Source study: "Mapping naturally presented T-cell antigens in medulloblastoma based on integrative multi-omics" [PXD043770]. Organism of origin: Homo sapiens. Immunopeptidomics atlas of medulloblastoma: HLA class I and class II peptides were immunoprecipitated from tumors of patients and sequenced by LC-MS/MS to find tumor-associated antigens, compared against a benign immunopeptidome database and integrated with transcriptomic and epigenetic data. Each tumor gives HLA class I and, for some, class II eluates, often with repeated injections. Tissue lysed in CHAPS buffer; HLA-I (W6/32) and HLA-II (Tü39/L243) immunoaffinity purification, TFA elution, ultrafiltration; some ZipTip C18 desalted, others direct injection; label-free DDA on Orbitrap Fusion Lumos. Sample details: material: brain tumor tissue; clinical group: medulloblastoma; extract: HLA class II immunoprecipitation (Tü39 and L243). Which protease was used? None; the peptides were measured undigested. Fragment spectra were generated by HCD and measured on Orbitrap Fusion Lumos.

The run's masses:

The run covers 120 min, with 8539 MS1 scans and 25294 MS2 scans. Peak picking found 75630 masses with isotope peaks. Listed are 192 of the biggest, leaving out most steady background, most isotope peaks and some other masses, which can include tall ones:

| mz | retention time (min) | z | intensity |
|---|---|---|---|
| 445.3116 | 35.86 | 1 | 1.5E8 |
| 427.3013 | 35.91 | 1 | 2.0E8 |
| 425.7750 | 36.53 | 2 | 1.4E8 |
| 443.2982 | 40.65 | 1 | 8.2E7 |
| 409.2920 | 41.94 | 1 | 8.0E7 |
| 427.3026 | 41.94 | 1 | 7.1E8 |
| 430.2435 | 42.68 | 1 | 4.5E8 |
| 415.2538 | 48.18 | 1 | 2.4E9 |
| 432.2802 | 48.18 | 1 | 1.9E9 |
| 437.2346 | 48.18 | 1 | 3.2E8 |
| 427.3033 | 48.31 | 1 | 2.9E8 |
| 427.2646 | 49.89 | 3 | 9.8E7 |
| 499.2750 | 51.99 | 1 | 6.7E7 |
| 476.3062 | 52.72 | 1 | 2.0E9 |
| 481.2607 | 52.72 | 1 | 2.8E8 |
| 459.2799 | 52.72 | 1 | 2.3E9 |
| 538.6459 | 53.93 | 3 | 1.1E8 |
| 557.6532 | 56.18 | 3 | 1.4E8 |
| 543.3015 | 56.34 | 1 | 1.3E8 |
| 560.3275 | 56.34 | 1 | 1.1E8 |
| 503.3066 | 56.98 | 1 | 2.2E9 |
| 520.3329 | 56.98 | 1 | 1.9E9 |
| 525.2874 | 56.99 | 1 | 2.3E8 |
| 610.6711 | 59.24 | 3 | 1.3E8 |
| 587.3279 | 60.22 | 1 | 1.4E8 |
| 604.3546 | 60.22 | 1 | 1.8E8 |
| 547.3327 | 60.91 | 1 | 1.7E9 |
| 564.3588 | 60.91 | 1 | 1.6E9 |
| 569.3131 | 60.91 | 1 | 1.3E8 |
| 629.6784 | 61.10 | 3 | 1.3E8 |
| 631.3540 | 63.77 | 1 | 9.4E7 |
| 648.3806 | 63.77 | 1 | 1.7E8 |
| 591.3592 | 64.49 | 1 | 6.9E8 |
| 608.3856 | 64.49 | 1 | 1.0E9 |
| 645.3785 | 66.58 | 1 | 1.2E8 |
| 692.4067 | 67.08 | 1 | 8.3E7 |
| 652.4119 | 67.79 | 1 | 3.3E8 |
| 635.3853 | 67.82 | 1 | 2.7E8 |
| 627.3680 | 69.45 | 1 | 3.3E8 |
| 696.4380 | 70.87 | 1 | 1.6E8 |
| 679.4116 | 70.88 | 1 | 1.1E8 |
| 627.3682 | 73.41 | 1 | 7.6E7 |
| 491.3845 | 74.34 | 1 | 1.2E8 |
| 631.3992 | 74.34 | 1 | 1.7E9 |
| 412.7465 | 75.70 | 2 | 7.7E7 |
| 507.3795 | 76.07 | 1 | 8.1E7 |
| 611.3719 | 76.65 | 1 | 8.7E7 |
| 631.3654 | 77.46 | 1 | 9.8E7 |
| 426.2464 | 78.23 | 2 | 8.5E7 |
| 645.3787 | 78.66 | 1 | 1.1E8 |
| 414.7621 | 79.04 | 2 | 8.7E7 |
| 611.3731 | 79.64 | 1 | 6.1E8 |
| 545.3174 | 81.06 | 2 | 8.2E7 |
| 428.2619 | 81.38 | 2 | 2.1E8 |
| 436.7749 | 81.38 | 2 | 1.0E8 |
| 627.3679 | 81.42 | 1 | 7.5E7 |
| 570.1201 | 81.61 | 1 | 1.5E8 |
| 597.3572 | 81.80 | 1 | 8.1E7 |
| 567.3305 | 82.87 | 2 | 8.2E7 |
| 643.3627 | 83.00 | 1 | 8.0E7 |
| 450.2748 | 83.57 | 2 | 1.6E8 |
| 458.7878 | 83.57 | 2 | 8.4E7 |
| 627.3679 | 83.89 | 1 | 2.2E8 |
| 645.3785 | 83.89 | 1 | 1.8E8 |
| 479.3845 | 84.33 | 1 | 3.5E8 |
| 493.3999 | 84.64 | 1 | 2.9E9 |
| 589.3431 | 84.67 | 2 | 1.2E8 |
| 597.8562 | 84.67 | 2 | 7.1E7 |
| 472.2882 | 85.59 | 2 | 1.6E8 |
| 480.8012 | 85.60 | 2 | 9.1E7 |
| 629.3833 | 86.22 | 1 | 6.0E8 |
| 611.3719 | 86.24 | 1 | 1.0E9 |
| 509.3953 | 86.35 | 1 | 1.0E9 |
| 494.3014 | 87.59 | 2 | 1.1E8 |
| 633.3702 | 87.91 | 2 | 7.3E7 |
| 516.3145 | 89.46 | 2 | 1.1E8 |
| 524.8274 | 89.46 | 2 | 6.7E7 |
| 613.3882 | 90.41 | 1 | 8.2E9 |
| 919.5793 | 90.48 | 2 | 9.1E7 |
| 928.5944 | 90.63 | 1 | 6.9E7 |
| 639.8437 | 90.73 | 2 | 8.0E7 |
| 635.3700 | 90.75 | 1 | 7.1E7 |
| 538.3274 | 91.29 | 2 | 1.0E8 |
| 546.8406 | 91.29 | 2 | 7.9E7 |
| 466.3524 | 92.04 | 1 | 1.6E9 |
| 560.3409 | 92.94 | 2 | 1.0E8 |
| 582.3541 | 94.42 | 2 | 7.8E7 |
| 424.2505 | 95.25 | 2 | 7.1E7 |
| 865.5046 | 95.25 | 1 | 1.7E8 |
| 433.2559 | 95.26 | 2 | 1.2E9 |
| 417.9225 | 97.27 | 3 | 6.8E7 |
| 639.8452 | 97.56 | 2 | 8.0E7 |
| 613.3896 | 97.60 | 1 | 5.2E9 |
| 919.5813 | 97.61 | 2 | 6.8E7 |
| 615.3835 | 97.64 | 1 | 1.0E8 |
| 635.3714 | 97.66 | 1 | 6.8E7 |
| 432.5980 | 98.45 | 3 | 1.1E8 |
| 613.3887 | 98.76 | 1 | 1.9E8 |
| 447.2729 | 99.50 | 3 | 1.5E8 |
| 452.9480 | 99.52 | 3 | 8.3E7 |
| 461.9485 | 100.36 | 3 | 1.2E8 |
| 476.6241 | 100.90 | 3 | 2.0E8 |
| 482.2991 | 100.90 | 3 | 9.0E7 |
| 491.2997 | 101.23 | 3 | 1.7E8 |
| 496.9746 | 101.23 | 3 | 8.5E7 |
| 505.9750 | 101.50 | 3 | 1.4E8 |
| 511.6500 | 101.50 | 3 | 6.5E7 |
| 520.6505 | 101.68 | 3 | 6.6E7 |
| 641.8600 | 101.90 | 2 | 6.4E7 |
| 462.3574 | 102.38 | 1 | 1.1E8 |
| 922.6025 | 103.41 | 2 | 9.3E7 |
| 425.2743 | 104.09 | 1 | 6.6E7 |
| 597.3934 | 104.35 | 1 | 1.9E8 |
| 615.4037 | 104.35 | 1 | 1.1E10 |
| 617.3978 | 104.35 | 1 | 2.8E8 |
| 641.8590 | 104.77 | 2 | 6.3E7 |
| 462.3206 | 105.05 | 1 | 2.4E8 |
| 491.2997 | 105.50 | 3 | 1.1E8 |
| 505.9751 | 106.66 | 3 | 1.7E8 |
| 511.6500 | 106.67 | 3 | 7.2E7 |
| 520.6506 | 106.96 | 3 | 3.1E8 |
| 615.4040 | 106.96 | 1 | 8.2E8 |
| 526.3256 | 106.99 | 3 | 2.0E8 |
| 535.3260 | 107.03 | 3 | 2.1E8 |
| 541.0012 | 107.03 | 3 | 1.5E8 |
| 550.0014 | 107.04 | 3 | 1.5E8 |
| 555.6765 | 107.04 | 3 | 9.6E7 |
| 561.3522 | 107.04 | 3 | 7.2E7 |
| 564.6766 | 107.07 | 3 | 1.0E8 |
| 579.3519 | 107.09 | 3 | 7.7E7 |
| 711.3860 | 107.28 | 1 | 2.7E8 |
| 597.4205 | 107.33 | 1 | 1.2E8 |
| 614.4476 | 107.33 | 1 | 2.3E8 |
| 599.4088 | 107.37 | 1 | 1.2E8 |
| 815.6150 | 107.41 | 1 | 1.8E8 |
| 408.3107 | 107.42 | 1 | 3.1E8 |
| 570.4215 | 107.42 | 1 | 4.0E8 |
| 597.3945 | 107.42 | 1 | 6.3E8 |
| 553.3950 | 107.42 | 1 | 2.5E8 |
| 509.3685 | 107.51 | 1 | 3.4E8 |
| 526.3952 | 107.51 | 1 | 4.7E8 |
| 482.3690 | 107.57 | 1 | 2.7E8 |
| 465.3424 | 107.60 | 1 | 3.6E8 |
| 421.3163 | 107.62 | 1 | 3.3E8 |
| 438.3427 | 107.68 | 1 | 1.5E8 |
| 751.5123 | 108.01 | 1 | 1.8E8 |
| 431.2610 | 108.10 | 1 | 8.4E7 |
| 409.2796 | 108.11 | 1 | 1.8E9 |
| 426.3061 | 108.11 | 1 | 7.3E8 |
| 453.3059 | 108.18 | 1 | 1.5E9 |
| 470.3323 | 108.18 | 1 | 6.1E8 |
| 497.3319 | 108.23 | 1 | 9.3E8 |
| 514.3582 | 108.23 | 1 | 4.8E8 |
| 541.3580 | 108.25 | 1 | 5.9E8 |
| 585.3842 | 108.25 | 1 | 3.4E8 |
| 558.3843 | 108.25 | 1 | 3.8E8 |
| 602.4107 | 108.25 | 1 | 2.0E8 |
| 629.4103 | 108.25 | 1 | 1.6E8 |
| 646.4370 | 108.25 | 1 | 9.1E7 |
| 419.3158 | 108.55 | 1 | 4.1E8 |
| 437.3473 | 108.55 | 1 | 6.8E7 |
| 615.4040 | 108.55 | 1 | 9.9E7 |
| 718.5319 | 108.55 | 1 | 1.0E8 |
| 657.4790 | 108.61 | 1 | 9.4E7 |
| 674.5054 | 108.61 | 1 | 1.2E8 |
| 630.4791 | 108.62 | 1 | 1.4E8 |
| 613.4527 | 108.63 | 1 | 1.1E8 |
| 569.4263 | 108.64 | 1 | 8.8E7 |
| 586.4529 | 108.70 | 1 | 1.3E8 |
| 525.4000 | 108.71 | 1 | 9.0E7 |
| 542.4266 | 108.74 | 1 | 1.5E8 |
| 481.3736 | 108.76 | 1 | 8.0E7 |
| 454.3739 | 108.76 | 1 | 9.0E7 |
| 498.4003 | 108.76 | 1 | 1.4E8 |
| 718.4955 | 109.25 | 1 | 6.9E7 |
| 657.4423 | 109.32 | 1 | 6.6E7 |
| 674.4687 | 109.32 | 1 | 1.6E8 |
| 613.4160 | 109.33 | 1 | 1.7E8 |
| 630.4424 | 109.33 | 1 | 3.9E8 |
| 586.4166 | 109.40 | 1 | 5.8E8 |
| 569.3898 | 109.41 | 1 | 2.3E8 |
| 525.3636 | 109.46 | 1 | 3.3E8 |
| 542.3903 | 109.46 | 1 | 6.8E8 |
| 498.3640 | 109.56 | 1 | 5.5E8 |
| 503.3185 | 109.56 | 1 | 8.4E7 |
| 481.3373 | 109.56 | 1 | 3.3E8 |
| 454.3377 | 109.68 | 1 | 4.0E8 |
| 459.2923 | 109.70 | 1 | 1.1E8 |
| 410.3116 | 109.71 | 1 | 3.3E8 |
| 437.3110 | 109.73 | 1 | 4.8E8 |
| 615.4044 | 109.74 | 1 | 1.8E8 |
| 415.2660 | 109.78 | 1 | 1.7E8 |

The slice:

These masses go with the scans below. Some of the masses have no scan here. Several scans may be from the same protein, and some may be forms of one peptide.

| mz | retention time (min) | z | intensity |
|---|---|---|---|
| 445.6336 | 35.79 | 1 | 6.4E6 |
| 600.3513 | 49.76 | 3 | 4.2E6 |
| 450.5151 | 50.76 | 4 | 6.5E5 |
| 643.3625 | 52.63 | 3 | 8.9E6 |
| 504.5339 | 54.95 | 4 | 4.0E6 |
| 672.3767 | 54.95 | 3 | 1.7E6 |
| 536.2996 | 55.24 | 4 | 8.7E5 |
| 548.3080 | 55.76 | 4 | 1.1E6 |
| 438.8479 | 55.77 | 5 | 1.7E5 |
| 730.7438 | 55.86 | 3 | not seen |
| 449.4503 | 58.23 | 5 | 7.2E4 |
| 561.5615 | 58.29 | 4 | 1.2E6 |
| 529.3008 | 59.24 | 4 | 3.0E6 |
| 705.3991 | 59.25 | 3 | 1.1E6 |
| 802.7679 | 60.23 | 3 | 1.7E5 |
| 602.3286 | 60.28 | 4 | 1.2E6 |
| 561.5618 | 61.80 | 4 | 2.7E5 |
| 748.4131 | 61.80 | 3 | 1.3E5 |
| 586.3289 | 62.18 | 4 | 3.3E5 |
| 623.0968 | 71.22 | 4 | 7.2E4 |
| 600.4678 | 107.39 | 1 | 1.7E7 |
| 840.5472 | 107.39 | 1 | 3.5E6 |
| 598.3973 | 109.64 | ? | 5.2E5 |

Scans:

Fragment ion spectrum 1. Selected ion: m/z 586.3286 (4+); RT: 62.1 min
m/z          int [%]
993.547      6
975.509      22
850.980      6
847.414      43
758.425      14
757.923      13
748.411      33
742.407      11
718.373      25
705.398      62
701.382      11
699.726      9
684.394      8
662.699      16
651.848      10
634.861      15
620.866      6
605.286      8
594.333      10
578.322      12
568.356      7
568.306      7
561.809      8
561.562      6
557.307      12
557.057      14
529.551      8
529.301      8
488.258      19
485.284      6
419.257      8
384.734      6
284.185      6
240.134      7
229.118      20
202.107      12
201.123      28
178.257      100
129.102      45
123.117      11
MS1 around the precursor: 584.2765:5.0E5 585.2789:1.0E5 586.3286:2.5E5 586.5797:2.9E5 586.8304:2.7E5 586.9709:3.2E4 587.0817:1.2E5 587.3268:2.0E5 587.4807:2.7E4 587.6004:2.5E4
ID: VEKGTQGKIVDLVKELDRDTV
P(correct): 99%
Could also be: none found
Source protein: Alpha-1-antitrypsin (SERPINA1, P01009)
Matched peaks: {"605.286": "y5+", "718.373": "y6+ +L", "847.414": "y7+ +E", "975.509": "y8+ +K", "488.258": "y8++", "594.333": "y10++ +LV", "651.848": "y11++ +D", "701.382": "y12++ +V", "757.923": "y13++ +I", "993.547": "y18++", "662.699": "y18+++", "705.398": "y19+++ +K", "529.301": "y19++++", "748.411": "y20+++ +E", "561.562": "y20++++", "229.118": "b2+ +VE", "578.322": "b11++", "634.861": "b12++ +L", "684.394": "b13++ +V", "742.407": "b20+++", "201.123": "a2+", "529.551": "y19++++ isotope", "561.809": "y20++++ isotope", "758.425": "y13++ isotope"}

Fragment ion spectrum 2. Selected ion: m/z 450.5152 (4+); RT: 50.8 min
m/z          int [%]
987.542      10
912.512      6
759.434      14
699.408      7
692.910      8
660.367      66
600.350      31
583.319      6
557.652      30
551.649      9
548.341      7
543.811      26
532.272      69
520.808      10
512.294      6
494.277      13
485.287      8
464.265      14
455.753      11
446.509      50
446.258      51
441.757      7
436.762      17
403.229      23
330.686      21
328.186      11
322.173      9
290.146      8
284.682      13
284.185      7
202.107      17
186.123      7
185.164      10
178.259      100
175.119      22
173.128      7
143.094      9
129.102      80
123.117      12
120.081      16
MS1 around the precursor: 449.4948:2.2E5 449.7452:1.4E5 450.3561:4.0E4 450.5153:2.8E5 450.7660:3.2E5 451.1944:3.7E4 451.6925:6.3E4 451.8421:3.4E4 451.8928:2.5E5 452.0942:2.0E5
ID: KGTQGKIVDLVKELDR
P(correct): 99%
Could also be: none found
Source protein: Alpha-1-antitrypsin (SERPINA1, P01009)
Matched peaks: {"175.119": "y1+ +R", "290.146": "y2+ +D", "403.229": "y3+ +L", "532.272": "y4+ +E", "660.367": "y5+ +K", "330.686": "y5++", "759.434": "y6+ +V", "436.762": "y7++ +L", "987.542": "y8+ +D", "494.277": "y8++", "543.811": "y9++ +V", "692.910": "y12++ +GKI", "557.652": "y15+++ +GTQ", "186.123": "b2+ +KG", "600.350": "b6+", "464.265": "b9++ +IVD", "520.808": "b10++ +L", "322.173": "y5-NH3++", "583.319": "b6-NH3+", "455.753": "b9-NH3++", "512.294": "b10-NH3++", "446.258": "prec-NH3++++", "328.186": "int(IVD)", "446.509": "prec-NH3++++ isotope"}

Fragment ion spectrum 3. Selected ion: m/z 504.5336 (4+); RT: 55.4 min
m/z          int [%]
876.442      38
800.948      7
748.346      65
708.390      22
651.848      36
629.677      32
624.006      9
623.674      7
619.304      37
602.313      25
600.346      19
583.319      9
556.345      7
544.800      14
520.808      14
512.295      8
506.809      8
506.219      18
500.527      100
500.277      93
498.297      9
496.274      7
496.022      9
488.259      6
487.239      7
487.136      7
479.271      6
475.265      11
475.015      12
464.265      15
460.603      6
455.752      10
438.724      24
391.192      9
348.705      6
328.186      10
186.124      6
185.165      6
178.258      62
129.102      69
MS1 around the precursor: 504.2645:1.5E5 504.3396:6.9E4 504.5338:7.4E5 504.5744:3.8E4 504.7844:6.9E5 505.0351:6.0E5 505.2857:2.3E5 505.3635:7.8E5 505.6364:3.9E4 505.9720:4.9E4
Compared with scan 2, this peptide measures about 216.07 Da heavier. The peaks in common include that scan's b2+, b6+, b9++ and b10++. Shifted by that mass: scan 2's y1+ to 391.192 (y3+ here), y2+ to 506.219 (y4+ here), y3+ to 619.304 (y5+ here), y4+ to 748.346 (y6+ here), y5+ to 876.442 (y7+ here).
ID: KGTQGKIVDLVKELDRDT
P(correct): 99%
Could also be: none found
Source protein: Alpha-1-antitrypsin (SERPINA1, P01009)
Matched peaks: {"391.192": "y3+ +RDT", "506.219": "y4+ +D", "619.304": "y5+ +L", "748.346": "y6+ +E", "876.442": "y7+ +K", "438.724": "y7++", "488.259": "y8++ +V", "544.800": "y9++ +L", "602.313": "y10++ +D", "651.848": "y11++ +V", "708.390": "y12++ +I", "800.948": "y14++ +GK", "629.677": "y17+++ +GTQ", "186.124": "b2+ +KG", "600.346": "b6+", "464.265": "b9++ +IVD", "520.808": "b10++ +L", "583.319": "b6-NH3+", "348.705": "b7-NH3++", "455.752": "b9-NH3++", "512.295": "b10-NH3++", "500.277": "prec-NH3++++", "328.186": "int(IVD)", "500.527": "prec-NH3++++ isotope"}

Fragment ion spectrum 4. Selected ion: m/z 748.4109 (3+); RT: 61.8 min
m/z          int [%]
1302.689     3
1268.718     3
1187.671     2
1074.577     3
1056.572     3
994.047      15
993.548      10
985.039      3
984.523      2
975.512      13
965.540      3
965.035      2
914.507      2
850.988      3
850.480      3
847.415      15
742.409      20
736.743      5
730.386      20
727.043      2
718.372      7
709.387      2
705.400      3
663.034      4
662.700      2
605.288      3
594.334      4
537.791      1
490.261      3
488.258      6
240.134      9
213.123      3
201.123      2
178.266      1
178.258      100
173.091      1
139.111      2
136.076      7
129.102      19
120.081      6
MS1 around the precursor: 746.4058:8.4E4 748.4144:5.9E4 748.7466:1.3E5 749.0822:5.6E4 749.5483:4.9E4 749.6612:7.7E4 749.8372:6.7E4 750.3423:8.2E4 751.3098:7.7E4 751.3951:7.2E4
Against scan 1, the neutral mass is about 99.07 Da lighter. Shared peaks include scan 1's y6+, y7+, y8+, y8++, y10++, y18++, y18+++ and y19+++.
ID: EKGTQGKIVDLVKELDRDTV
P(correct): 99%
Could also be: none found
Source protein: Alpha-1-antitrypsin (SERPINA1, P01009)
Matched peaks: {"490.261": "y4+", "605.288": "y5+ +D", "718.372": "y6+ +L", "847.415": "y7+ +E", "975.512": "y8+ +K", "488.258": "y8++", "1074.577": "y9+ +V", "537.791": "y9++", "1187.671": "y10+ +L", "594.334": "y10++", "1302.689": "y11+ +D", "850.480": "y15++", "914.507": "y16++ +Q", "965.035": "y17++ +T", "993.548": "y18++ +G", "662.700": "y18+++", "705.400": "y19+++ +K", "1056.572": "b10+", "1268.718": "b12+ +LV", "201.123": "y2-H2O+", "985.039": "y18-NH3++", "240.134": "b2-H2O+", "742.409": "prec-H2O+++", "663.034": "y18+++ isotope", "850.988": "y15++ isotope", "965.540": "y17++ isotope", "994.047": "y18++ isotope"}

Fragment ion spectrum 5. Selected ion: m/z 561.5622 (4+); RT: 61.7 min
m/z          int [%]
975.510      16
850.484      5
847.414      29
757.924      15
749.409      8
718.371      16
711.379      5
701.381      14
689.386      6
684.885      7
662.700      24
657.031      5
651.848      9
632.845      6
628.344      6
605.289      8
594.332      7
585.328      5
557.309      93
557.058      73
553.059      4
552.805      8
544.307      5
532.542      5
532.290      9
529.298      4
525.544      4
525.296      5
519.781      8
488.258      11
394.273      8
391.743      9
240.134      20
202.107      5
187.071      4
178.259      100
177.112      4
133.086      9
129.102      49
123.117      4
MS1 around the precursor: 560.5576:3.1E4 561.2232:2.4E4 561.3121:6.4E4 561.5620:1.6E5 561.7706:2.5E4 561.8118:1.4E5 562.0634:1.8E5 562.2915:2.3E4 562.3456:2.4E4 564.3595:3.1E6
Same neutral mass as scan 4, at another charge and at about the same time. The peaks in common include scan 4's y5+, y6+, y7+, y8+, y8++, y10++, y15++ and y18+++.
ID: EKGTQGKIVDLVKELDRDTV
P(correct): 99%
Could also be: none found
Source protein: Alpha-1-antitrypsin (SERPINA1, P01009)
Matched peaks: {"605.289": "y5+", "718.371": "y6+ +L", "847.414": "y7+ +E", "975.510": "y8+ +K", "488.258": "y8++", "594.332": "y10++ +LV", "651.848": "y11++ +D", "701.381": "y12++ +V", "757.924": "y13++ +I", "850.484": "y15++ +GK", "662.700": "y18+++ +GTQ", "529.298": "y19++++ +K", "585.328": "b11++", "749.409": "y13-NH3++", "240.134": "b2-H2O+", "711.379": "b7-H2O+", "519.781": "b10-H2O++", "557.058": "prec-H2O++++", "557.309": "prec-NH3++++"}

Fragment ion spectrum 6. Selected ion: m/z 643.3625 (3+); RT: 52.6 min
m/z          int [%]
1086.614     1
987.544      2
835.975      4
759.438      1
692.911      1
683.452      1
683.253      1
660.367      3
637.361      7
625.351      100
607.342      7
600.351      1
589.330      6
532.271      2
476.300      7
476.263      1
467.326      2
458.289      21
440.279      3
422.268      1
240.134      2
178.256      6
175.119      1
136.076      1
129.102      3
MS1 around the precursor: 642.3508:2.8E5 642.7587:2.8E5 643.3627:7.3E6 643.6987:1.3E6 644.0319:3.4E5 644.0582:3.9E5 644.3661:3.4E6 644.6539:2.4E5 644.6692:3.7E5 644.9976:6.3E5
Compared with scan 2, the neutral mass is about 129.03 Da heavier. Shared peaks include scan 2's y1+, y4+, y5+, y6+, y8+ and y12++.
ID: EKGTQGKIVDLVKELDR
P(correct): 90%
Could also be: none found
Source protein: Alpha-1-antitrypsin (SERPINA1, P01009)
Matched peaks: {"175.119": "y1+ +R", "532.271": "y4+ +ELD", "660.367": "y5+ +K", "759.438": "y6+ +V", "987.544": "y8+ +DL", "1086.614": "y9+ +V", "600.351": "y10++ +I", "692.911": "y12++ +GK", "835.975": "y15++ +GTQ", "240.134": "b2-H2O+", "637.361": "prec-H2O+++"}

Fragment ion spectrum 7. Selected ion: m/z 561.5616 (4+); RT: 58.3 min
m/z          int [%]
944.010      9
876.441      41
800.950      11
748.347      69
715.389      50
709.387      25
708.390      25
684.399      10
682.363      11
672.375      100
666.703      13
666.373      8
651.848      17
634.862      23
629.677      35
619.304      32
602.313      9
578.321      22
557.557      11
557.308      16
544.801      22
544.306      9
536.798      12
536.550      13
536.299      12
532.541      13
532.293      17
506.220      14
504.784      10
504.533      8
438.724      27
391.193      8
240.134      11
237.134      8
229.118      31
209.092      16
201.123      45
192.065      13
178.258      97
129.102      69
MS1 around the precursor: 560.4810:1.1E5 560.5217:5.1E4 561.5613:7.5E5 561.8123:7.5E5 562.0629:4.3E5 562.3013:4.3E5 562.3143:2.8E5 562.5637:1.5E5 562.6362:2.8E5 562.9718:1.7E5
Relative to scan 1, this peptide measures about 99.07 Da lighter. The peaks in common include that scan's b2+, b11++, b12++ and b13++. Shifted by that mass, divided by the ion's charge: scan 1's y5+ to 506.220 (y4+ here), y6+ to 619.304 (y5+ here), y7+ to 748.347 (y6+ here), y8+ to 876.441 (y7+ here), y8++ to 438.724 (y7++ here).
ID: VEKGTQGKIVDLVKELDRDT
P(correct): 99%
Could also be: none found
Source protein: Alpha-1-antitrypsin (SERPINA1, P01009)
Matched peaks: {"391.193": "y3+ +RDT", "506.220": "y4+ +D", "619.304": "y5+ +L", "748.347": "y6+ +E", "876.441": "y7+ +K", "438.724": "y7++", "544.801": "y9++ +LV", "602.313": "y10++ +D", "651.848": "y11++ +V", "708.390": "y12++ +I", "800.950": "y14++ +GK", "944.010": "y17++ +GTQ", "629.677": "y17+++", "672.375": "y18+++ +K", "504.533": "y18++++", "715.389": "y19+++ +E", "536.798": "y19++++", "229.118": "b2+ +VE", "578.321": "b11++", "634.862": "b12++ +L", "684.399": "b13++ +V", "201.123": "a2+", "557.308": "prec-NH3++++", "504.784": "y18++++ isotope", "557.557": "prec-NH3++++ isotope"}

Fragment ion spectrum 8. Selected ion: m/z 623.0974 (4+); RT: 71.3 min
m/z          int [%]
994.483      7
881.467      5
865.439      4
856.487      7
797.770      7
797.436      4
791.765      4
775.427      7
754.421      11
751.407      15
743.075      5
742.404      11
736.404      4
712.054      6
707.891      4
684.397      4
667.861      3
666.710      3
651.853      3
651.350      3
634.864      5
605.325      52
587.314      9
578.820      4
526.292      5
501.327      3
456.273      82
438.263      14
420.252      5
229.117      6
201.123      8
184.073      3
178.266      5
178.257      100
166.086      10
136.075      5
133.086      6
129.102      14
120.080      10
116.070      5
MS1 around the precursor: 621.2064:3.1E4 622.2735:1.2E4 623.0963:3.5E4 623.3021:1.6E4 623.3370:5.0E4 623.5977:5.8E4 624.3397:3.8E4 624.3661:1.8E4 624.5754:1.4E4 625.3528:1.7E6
Compared with scan 1, this peptide measures about 147.08 Da heavier. Shared peaks include scan 1's b2+, b12++, b13++ and b20+++. Moved by the same mass, divided by the ion's charge: that scan's y6+ to 865.439 (y7+ here), y7+ to 994.483 (y8+ here), y10++ to 667.861 (y11++ here), y19+++ to 754.421 (y20+++ here), y20+++ to 797.436 (y21+++ here).
ID: VEKGTQGKIVDLVKELDRDTVF
P(correct): 90%
Could also be: none found
Source protein: Alpha-1-antitrypsin (SERPINA1, P01009)
Matched peaks: {"166.086": "y1+ +F", "865.439": "y7+", "994.483": "y8+ +E", "667.861": "y11++ +LVK", "754.421": "y20+++", "797.436": "y21+++ +E", "229.117": "b2+ +VE", "634.864": "b12++", "684.397": "b13++ +V", "742.404": "b20+++", "775.427": "b21+++ +V", "201.123": "a2+", "120.080": "immonium F", "797.770": "y21+++ isotope"}

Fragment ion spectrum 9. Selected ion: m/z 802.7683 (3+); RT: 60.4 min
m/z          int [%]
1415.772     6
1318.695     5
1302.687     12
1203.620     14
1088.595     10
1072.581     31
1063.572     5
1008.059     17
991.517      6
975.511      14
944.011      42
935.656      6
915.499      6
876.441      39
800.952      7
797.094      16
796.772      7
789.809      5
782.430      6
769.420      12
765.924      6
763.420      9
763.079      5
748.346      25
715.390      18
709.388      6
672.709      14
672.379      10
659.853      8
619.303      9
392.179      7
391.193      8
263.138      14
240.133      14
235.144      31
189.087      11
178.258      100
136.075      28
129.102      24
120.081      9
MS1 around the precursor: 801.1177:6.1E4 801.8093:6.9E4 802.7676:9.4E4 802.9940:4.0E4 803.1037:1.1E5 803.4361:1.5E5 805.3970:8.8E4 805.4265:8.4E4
Compared with scan 7, the neutral mass is about 163.07 Da heavier. The peaks in common include that scan's y3+, y5+, y6+, y7+, y14++, y17++, y18+++ and y19+++. Shifted by that mass, divided by the ion's charge: that scan's b2+ to 392.179 (b3+ here), b11++ to 659.853 (b12++ here), b13++ to 765.924 (b14++ here).
ID: YVEKGTQGKIVDLVKELDRDT
P(correct): 99%
Could also be: none found
Source protein: Alpha-1-antitrypsin (SERPINA1, P01009)
Matched peaks: {"391.193": "y3+ +RDT", "619.303": "y5+ +LD", "748.346": "y6+ +E", "876.441": "y7+ +K", "975.511": "y8+ +V", "1088.595": "y9+ +L", "1203.620": "y10+ +D", "1302.687": "y11+ +V", "1415.772": "y12+ +I", "800.952": "y14++ +GK", "915.499": "y16++ +TQ", "944.011": "y17++ +G", "1008.059": "y18++ +K", "672.379": "y18+++", "1072.581": "y19++ +E", "715.390": "y19+++", "263.138": "b2+ +YV", "392.179": "b3+ +E", "991.517": "b9+", "1318.695": "b12+ +IVD", "659.853": "b12++", "765.924": "b14++ +LV", "1063.572": "y19-H2O++", "235.144": "a2+", "797.094": "prec-NH3+++", "136.075": "immonium Y", "672.709": "y18+++ isotope"}

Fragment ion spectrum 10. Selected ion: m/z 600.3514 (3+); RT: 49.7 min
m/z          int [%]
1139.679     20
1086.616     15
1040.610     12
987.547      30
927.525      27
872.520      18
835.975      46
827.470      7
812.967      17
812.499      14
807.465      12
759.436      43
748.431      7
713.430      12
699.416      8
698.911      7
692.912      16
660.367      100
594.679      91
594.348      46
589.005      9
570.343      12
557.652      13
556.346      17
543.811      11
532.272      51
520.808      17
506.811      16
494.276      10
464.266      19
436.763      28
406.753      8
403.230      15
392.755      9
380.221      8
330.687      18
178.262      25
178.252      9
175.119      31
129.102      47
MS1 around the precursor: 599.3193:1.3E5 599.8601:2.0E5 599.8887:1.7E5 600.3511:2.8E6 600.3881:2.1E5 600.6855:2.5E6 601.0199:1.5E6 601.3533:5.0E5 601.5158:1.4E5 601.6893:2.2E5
The same neutral mass as scan 2, at another charge. Shared peaks include scan 2's y5++, y6+, y7++, y8+, y8++, y9++, y12++ and y15+++.
ID: KGTQGKIVDLVKELDR
P(correct): 99%
Could also be: none found
Source protein: Alpha-1-antitrypsin (SERPINA1, P01009)
Matched peaks: {"175.119": "y1+ +R", "403.230": "y3+ +LD", "532.272": "y4+ +E", "660.367": "y5+ +K", "330.687": "y5++", "759.436": "y6+ +V", "380.221": "y6++", "872.520": "y7+ +L", "436.763": "y7++", "987.547": "y8+ +D", "494.276": "y8++", "1086.616": "y9+ +V", "543.811": "y9++", "692.912": "y12++ +GKI", "807.465": "y14++ +TQ", "835.975": "y15++ +G", "557.652": "y15+++", "713.430": "b7+", "812.499": "b8+ +V", "406.753": "b8++", "927.525": "b9+ +D", "464.266": "b9++", "1040.610": "b10+ +L", "520.808": "b10++", "1139.679": "b11+ +V", "570.343": "b11++", "698.911": "b13++ +KE", "812.967": "b15++ +LD", "748.431": "y13-NH3++", "827.470": "y15-NH3++", "594.348": "prec-H2O+++", "594.679": "prec-NH3+++", "699.416": "b13++ isotope"}

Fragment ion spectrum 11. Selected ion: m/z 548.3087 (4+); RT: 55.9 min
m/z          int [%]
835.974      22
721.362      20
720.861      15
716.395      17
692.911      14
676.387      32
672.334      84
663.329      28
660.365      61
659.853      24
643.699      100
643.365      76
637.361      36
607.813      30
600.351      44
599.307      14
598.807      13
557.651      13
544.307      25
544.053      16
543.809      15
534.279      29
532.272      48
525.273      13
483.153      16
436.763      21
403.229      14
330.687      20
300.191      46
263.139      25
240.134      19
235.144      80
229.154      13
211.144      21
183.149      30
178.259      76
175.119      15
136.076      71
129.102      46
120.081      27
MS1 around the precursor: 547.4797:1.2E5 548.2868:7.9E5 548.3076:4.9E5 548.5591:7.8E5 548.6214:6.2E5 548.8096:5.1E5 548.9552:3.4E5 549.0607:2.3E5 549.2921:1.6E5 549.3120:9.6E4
Against scan 9, the neutral mass is about 216.08 Da lighter. The peaks in common include that scan's b2+ and b12++. Shifted by that mass, divided by the ion's charge: scan 9's y3+ to 175.119 (y1+ here), y5+ to 403.229 (y3+ here), y6+ to 532.272 (y4+ here), y7+ to 660.365 (y5+ here), y14++ to 692.911 (y12++ here).
ID: YVEKGTQGKIVDLVKELDR
P(correct): 99%
Could also be: none found
Source protein: Alpha-1-antitrypsin (SERPINA1, P01009)
Matched peaks: {"175.119": "y1+ +R", "403.229": "y3+ +LD", "532.272": "y4+ +E", "660.365": "y5+ +K", "330.687": "y5++", "436.763": "y7++ +LV", "543.809": "y9++ +VD", "600.351": "y10++ +I", "692.911": "y12++ +GK", "835.974": "y15++ +GTQ", "557.651": "y15+++", "643.365": "y17+++ +EK", "676.387": "y18+++ +V", "263.139": "b2+ +YV", "659.853": "b12++", "716.395": "b13++ +L", "235.144": "a2+", "544.053": "prec-NH3++++", "136.076": "immonium Y", "544.307": "prec-NH3++++ isotope", "643.699": "y17+++ isotope"}

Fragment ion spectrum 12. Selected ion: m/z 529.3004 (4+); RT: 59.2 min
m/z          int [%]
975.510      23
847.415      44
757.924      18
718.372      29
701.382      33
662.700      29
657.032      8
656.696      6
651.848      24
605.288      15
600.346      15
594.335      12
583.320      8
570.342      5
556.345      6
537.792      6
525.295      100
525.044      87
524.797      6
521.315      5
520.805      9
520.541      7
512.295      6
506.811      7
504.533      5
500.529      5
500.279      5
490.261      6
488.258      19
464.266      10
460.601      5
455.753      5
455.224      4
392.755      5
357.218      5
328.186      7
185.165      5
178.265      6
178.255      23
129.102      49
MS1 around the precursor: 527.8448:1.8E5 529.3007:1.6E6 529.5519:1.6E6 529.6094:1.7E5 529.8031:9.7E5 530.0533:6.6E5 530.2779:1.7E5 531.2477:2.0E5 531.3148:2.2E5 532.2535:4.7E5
Relative to scan 3, the neutral mass is about 99.07 Da heavier. The peaks in common include scan 3's b6+, b9++ and b10++. Shifted by that mass: that scan's y3+ to 490.261 (y4+ here), y4+ to 605.288 (y5+ here), y5+ to 718.372 (y6+ here), y6+ to 847.415 (y7+ here), y7+ to 975.510 (y8+ here).
ID: KGTQGKIVDLVKELDRDTV
P(correct): 99%
Could also be: none found
Source protein: Alpha-1-antitrypsin (SERPINA1, P01009)
Matched peaks: {"490.261": "y4+", "605.288": "y5+ +D", "718.372": "y6+ +L", "847.415": "y7+ +E", "975.510": "y8+ +K", "488.258": "y8++", "537.792": "y9++ +V", "594.335": "y10++ +L", "651.848": "y11++ +D", "701.382": "y12++ +V", "757.924": "y13++ +I", "662.700": "y18+++", "600.346": "b6+", "357.218": "b7++ +I", "464.266": "b9++ +VD", "520.805": "b10++ +L", "570.342": "b11++ +V", "455.224": "b5-NH3+", "583.320": "b6-NH3+", "455.753": "b9-NH3++", "512.295": "b10-NH3++", "524.797": "prec-H2O++++", "525.044": "prec-NH3++++", "328.186": "int(IVD)", "525.295": "prec-NH3++++ isotope"}

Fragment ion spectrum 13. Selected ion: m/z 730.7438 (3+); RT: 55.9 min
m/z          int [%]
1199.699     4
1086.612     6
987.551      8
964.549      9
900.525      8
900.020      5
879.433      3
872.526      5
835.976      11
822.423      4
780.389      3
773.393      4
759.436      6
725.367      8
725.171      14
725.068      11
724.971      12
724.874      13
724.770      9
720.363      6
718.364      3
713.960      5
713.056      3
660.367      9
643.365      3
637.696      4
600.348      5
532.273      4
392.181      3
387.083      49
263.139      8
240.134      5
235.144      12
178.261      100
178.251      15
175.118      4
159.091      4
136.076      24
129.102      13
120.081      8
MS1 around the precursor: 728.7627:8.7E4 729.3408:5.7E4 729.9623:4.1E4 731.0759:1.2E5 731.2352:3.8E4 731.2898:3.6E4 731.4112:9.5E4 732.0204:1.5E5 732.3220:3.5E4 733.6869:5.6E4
Same neutral mass as scan 11, in a different charge state and at about the same time. The peaks in common include scan 11's b2+, y1+, y4+, y5+, y10++, y15++ and y17+++.
ID: YVEKGTQGKIVDLVKELDR
P(correct): 99%
Could also be: none found
Source protein: Alpha-1-antitrypsin (SERPINA1, P01009)
Matched peaks: {"175.118": "y1+ +R", "532.273": "y4+ +ELD", "660.367": "y5+ +K", "759.436": "y6+ +V", "872.526": "y7+ +L", "987.551": "y8+ +D", "1086.612": "y9+ +V", "1199.699": "y10+ +I", "600.348": "y10++", "835.976": "y15++", "900.020": "y16++ +K", "964.549": "y17++ +E", "643.365": "y17+++", "263.139": "b2+ +YV", "392.181": "b3+ +E", "235.144": "a2+", "725.068": "prec-NH3+++", "136.076": "immonium Y", "900.525": "y16++ isotope"}

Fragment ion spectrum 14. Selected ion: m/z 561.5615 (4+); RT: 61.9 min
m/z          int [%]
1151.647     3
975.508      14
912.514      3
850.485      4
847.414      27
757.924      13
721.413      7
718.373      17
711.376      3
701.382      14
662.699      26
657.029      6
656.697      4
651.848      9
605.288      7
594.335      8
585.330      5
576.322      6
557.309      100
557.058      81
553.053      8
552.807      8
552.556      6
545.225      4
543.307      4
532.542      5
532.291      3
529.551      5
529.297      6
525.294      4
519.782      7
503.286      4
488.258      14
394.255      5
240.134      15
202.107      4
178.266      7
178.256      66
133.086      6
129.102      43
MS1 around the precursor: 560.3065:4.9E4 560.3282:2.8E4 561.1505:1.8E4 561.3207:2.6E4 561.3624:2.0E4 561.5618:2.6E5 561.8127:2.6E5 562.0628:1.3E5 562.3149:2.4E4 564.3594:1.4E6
Same precursor as scan 5 and at about the same time. Shared peaks include that scan's y8++, y10++, y11++, y12++, y13++, y15++, y18+++ and y19++++.
ID: EKGTQGKIVDLVKELDRDTV
P(correct): 99%
Could also be: none found
Source protein: Alpha-1-antitrypsin (SERPINA1, P01009)
Matched peaks: {"605.288": "y5+", "718.373": "y6+ +L", "847.414": "y7+ +E", "975.508": "y8+ +K", "488.258": "y8++", "594.335": "y10++ +LV", "651.848": "y11++ +D", "701.382": "y12++ +V", "757.924": "y13++ +I", "850.485": "y15++ +GK", "662.699": "y18+++ +GTQ", "529.297": "y19++++ +K", "585.330": "b11++", "240.134": "b2-H2O+", "711.376": "b7-H2O+", "519.782": "b10-H2O++", "1151.647": "b11-H2O+", "576.322": "b11-H2O++", "557.058": "prec-H2O++++", "557.309": "prec-NH3++++", "529.551": "y19++++ isotope"}

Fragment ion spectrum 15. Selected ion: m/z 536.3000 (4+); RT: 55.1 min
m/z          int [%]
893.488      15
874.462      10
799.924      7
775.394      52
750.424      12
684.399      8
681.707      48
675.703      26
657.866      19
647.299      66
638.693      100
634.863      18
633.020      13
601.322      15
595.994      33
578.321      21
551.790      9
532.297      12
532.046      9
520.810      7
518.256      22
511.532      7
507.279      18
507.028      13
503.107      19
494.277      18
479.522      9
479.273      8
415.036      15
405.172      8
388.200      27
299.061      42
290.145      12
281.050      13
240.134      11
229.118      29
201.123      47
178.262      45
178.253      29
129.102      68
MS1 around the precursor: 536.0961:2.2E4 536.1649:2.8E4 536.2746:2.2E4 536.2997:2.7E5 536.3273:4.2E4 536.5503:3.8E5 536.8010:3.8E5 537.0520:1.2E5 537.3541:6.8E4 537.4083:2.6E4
Compared with scan 7, the neutral mass is about 101.05 Da lighter. Recurring here: that scan's b2+, b11++, b12++ and b13++. Moved by the same mass: that scan's y3+ to 290.145 (y2+ here), y4+ to 405.172 (y3+ here), y5+ to 518.256 (y4+ here), y6+ to 647.299 (y5+ here), y7+ to 775.394 (y6+ here).
ID: VEKGTQGKIVDLVKELDRD
P(correct): 99%
Could also be: none found
Source protein: Alpha-1-antitrypsin (SERPINA1, P01009)
Matched peaks: {"290.145": "y2+ +RD", "405.172": "y3+ +D", "518.256": "y4+ +L", "647.299": "y5+ +E", "775.394": "y6+ +K", "388.200": "y6++", "874.462": "y7+ +V", "494.277": "y8++ +L", "551.790": "y9++ +D", "601.322": "y10++ +V", "657.866": "y11++ +I", "750.424": "y13++ +GK", "893.488": "y16++ +GTQ", "595.994": "y16+++", "638.693": "y17+++ +K", "479.273": "y17++++", "681.707": "y18+++ +E", "511.532": "y18++++", "229.118": "b2+ +VE", "520.810": "b10++", "578.321": "b11++ +D", "634.863": "b12++ +L", "684.399": "b13++ +V", "201.123": "a2+", "532.046": "prec-NH3++++", "479.522": "y17++++ isotope", "532.297": "prec-NH3++++ isotope"}

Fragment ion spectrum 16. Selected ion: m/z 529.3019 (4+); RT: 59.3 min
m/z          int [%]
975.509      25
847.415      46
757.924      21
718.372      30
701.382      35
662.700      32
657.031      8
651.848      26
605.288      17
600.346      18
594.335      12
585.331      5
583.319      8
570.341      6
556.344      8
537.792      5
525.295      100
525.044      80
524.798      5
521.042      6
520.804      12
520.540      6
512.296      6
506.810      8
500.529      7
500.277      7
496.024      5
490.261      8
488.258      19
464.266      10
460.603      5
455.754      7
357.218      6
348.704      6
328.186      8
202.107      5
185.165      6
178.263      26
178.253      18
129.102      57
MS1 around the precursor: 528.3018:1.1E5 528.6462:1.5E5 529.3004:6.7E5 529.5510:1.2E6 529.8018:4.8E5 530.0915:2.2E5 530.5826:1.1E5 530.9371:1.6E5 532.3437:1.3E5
The same precursor as scan 12 and at about the same time. Shared peaks include scan 12's y8+, y8++, y9++, y10++, y11++, y12++, y13++ and y18+++.
ID: KGTQGKIVDLVKELDRDTV
P(correct): 99%
Could also be: none found
Source protein: Alpha-1-antitrypsin (SERPINA1, P01009)
Matched peaks: {"490.261": "y4+", "605.288": "y5+ +D", "718.372": "y6+ +L", "847.415": "y7+ +E", "975.509": "y8+ +K", "488.258": "y8++", "537.792": "y9++ +V", "594.335": "y10++ +L", "651.848": "y11++ +D", "701.382": "y12++ +V", "757.924": "y13++ +I", "662.700": "y18+++", "600.346": "b6+", "357.218": "b7++ +I", "464.266": "b9++ +VD", "520.804": "b10++ +L", "570.341": "b11++ +V", "585.331": "y10-H2O++", "583.319": "b6-NH3+", "348.704": "b7-NH3++", "455.754": "b9-NH3++", "512.296": "b10-NH3++", "524.798": "prec-H2O++++", "525.044": "prec-NH3++++", "328.186": "int(IVD)", "525.295": "prec-NH3++++ isotope"}

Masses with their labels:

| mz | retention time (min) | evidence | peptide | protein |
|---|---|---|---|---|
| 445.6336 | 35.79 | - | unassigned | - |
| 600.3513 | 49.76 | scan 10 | KGTQGKIVDLVKELDR | SERPINA1 |
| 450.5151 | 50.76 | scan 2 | KGTQGKIVDLVKELDR | SERPINA1 |
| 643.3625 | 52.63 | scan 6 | EKGTQGKIVDLVKELDR | SERPINA1 |
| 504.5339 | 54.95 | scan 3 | KGTQGKIVDLVKELDRDT | SERPINA1 |
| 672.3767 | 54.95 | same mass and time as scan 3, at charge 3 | KGTQGKIVDLVKELDRDT | SERPINA1 |
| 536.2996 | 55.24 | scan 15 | VEKGTQGKIVDLVKELDRD | SERPINA1 |
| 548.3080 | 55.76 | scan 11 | YVEKGTQGKIVDLVKELDR | SERPINA1 |
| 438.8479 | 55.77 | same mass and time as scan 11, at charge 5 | YVEKGTQGKIVDLVKELDR | SERPINA1 |
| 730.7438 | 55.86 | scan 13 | YVEKGTQGKIVDLVKELDR | SERPINA1 |
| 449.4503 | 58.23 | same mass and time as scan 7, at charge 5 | VEKGTQGKIVDLVKELDRDT | SERPINA1 |
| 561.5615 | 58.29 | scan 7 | VEKGTQGKIVDLVKELDRDT | SERPINA1 |
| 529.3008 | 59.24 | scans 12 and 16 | KGTQGKIVDLVKELDRDTV | SERPINA1 |
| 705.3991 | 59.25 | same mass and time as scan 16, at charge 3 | KGTQGKIVDLVKELDRDTV | SERPINA1 |
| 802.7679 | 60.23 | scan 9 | YVEKGTQGKIVDLVKELDRDT | SERPINA1 |
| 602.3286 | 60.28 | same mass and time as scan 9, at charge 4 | YVEKGTQGKIVDLVKELDRDT | SERPINA1 |
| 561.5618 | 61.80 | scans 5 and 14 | EKGTQGKIVDLVKELDRDTV | SERPINA1 |
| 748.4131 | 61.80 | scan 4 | EKGTQGKIVDLVKELDRDTV | SERPINA1 |
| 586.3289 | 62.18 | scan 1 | VEKGTQGKIVDLVKELDRDTV | SERPINA1 |
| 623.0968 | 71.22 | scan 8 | VEKGTQGKIVDLVKELDRDTVF | SERPINA1 |
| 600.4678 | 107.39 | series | probably a PEG-type polymer or detergent, one of a series with steps of C2H4O | - |
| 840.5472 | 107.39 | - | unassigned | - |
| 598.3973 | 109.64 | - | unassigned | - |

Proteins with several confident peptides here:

- Scans 1, 2, 3, 4, 5, 6, 7, 8, 9, 10, 11, 12, 13, 14, 15 and 16: 11 peptides of Alpha-1-antitrypsin (SERPINA1, P01009). These scans cover residues 184-206 of its 418 residues.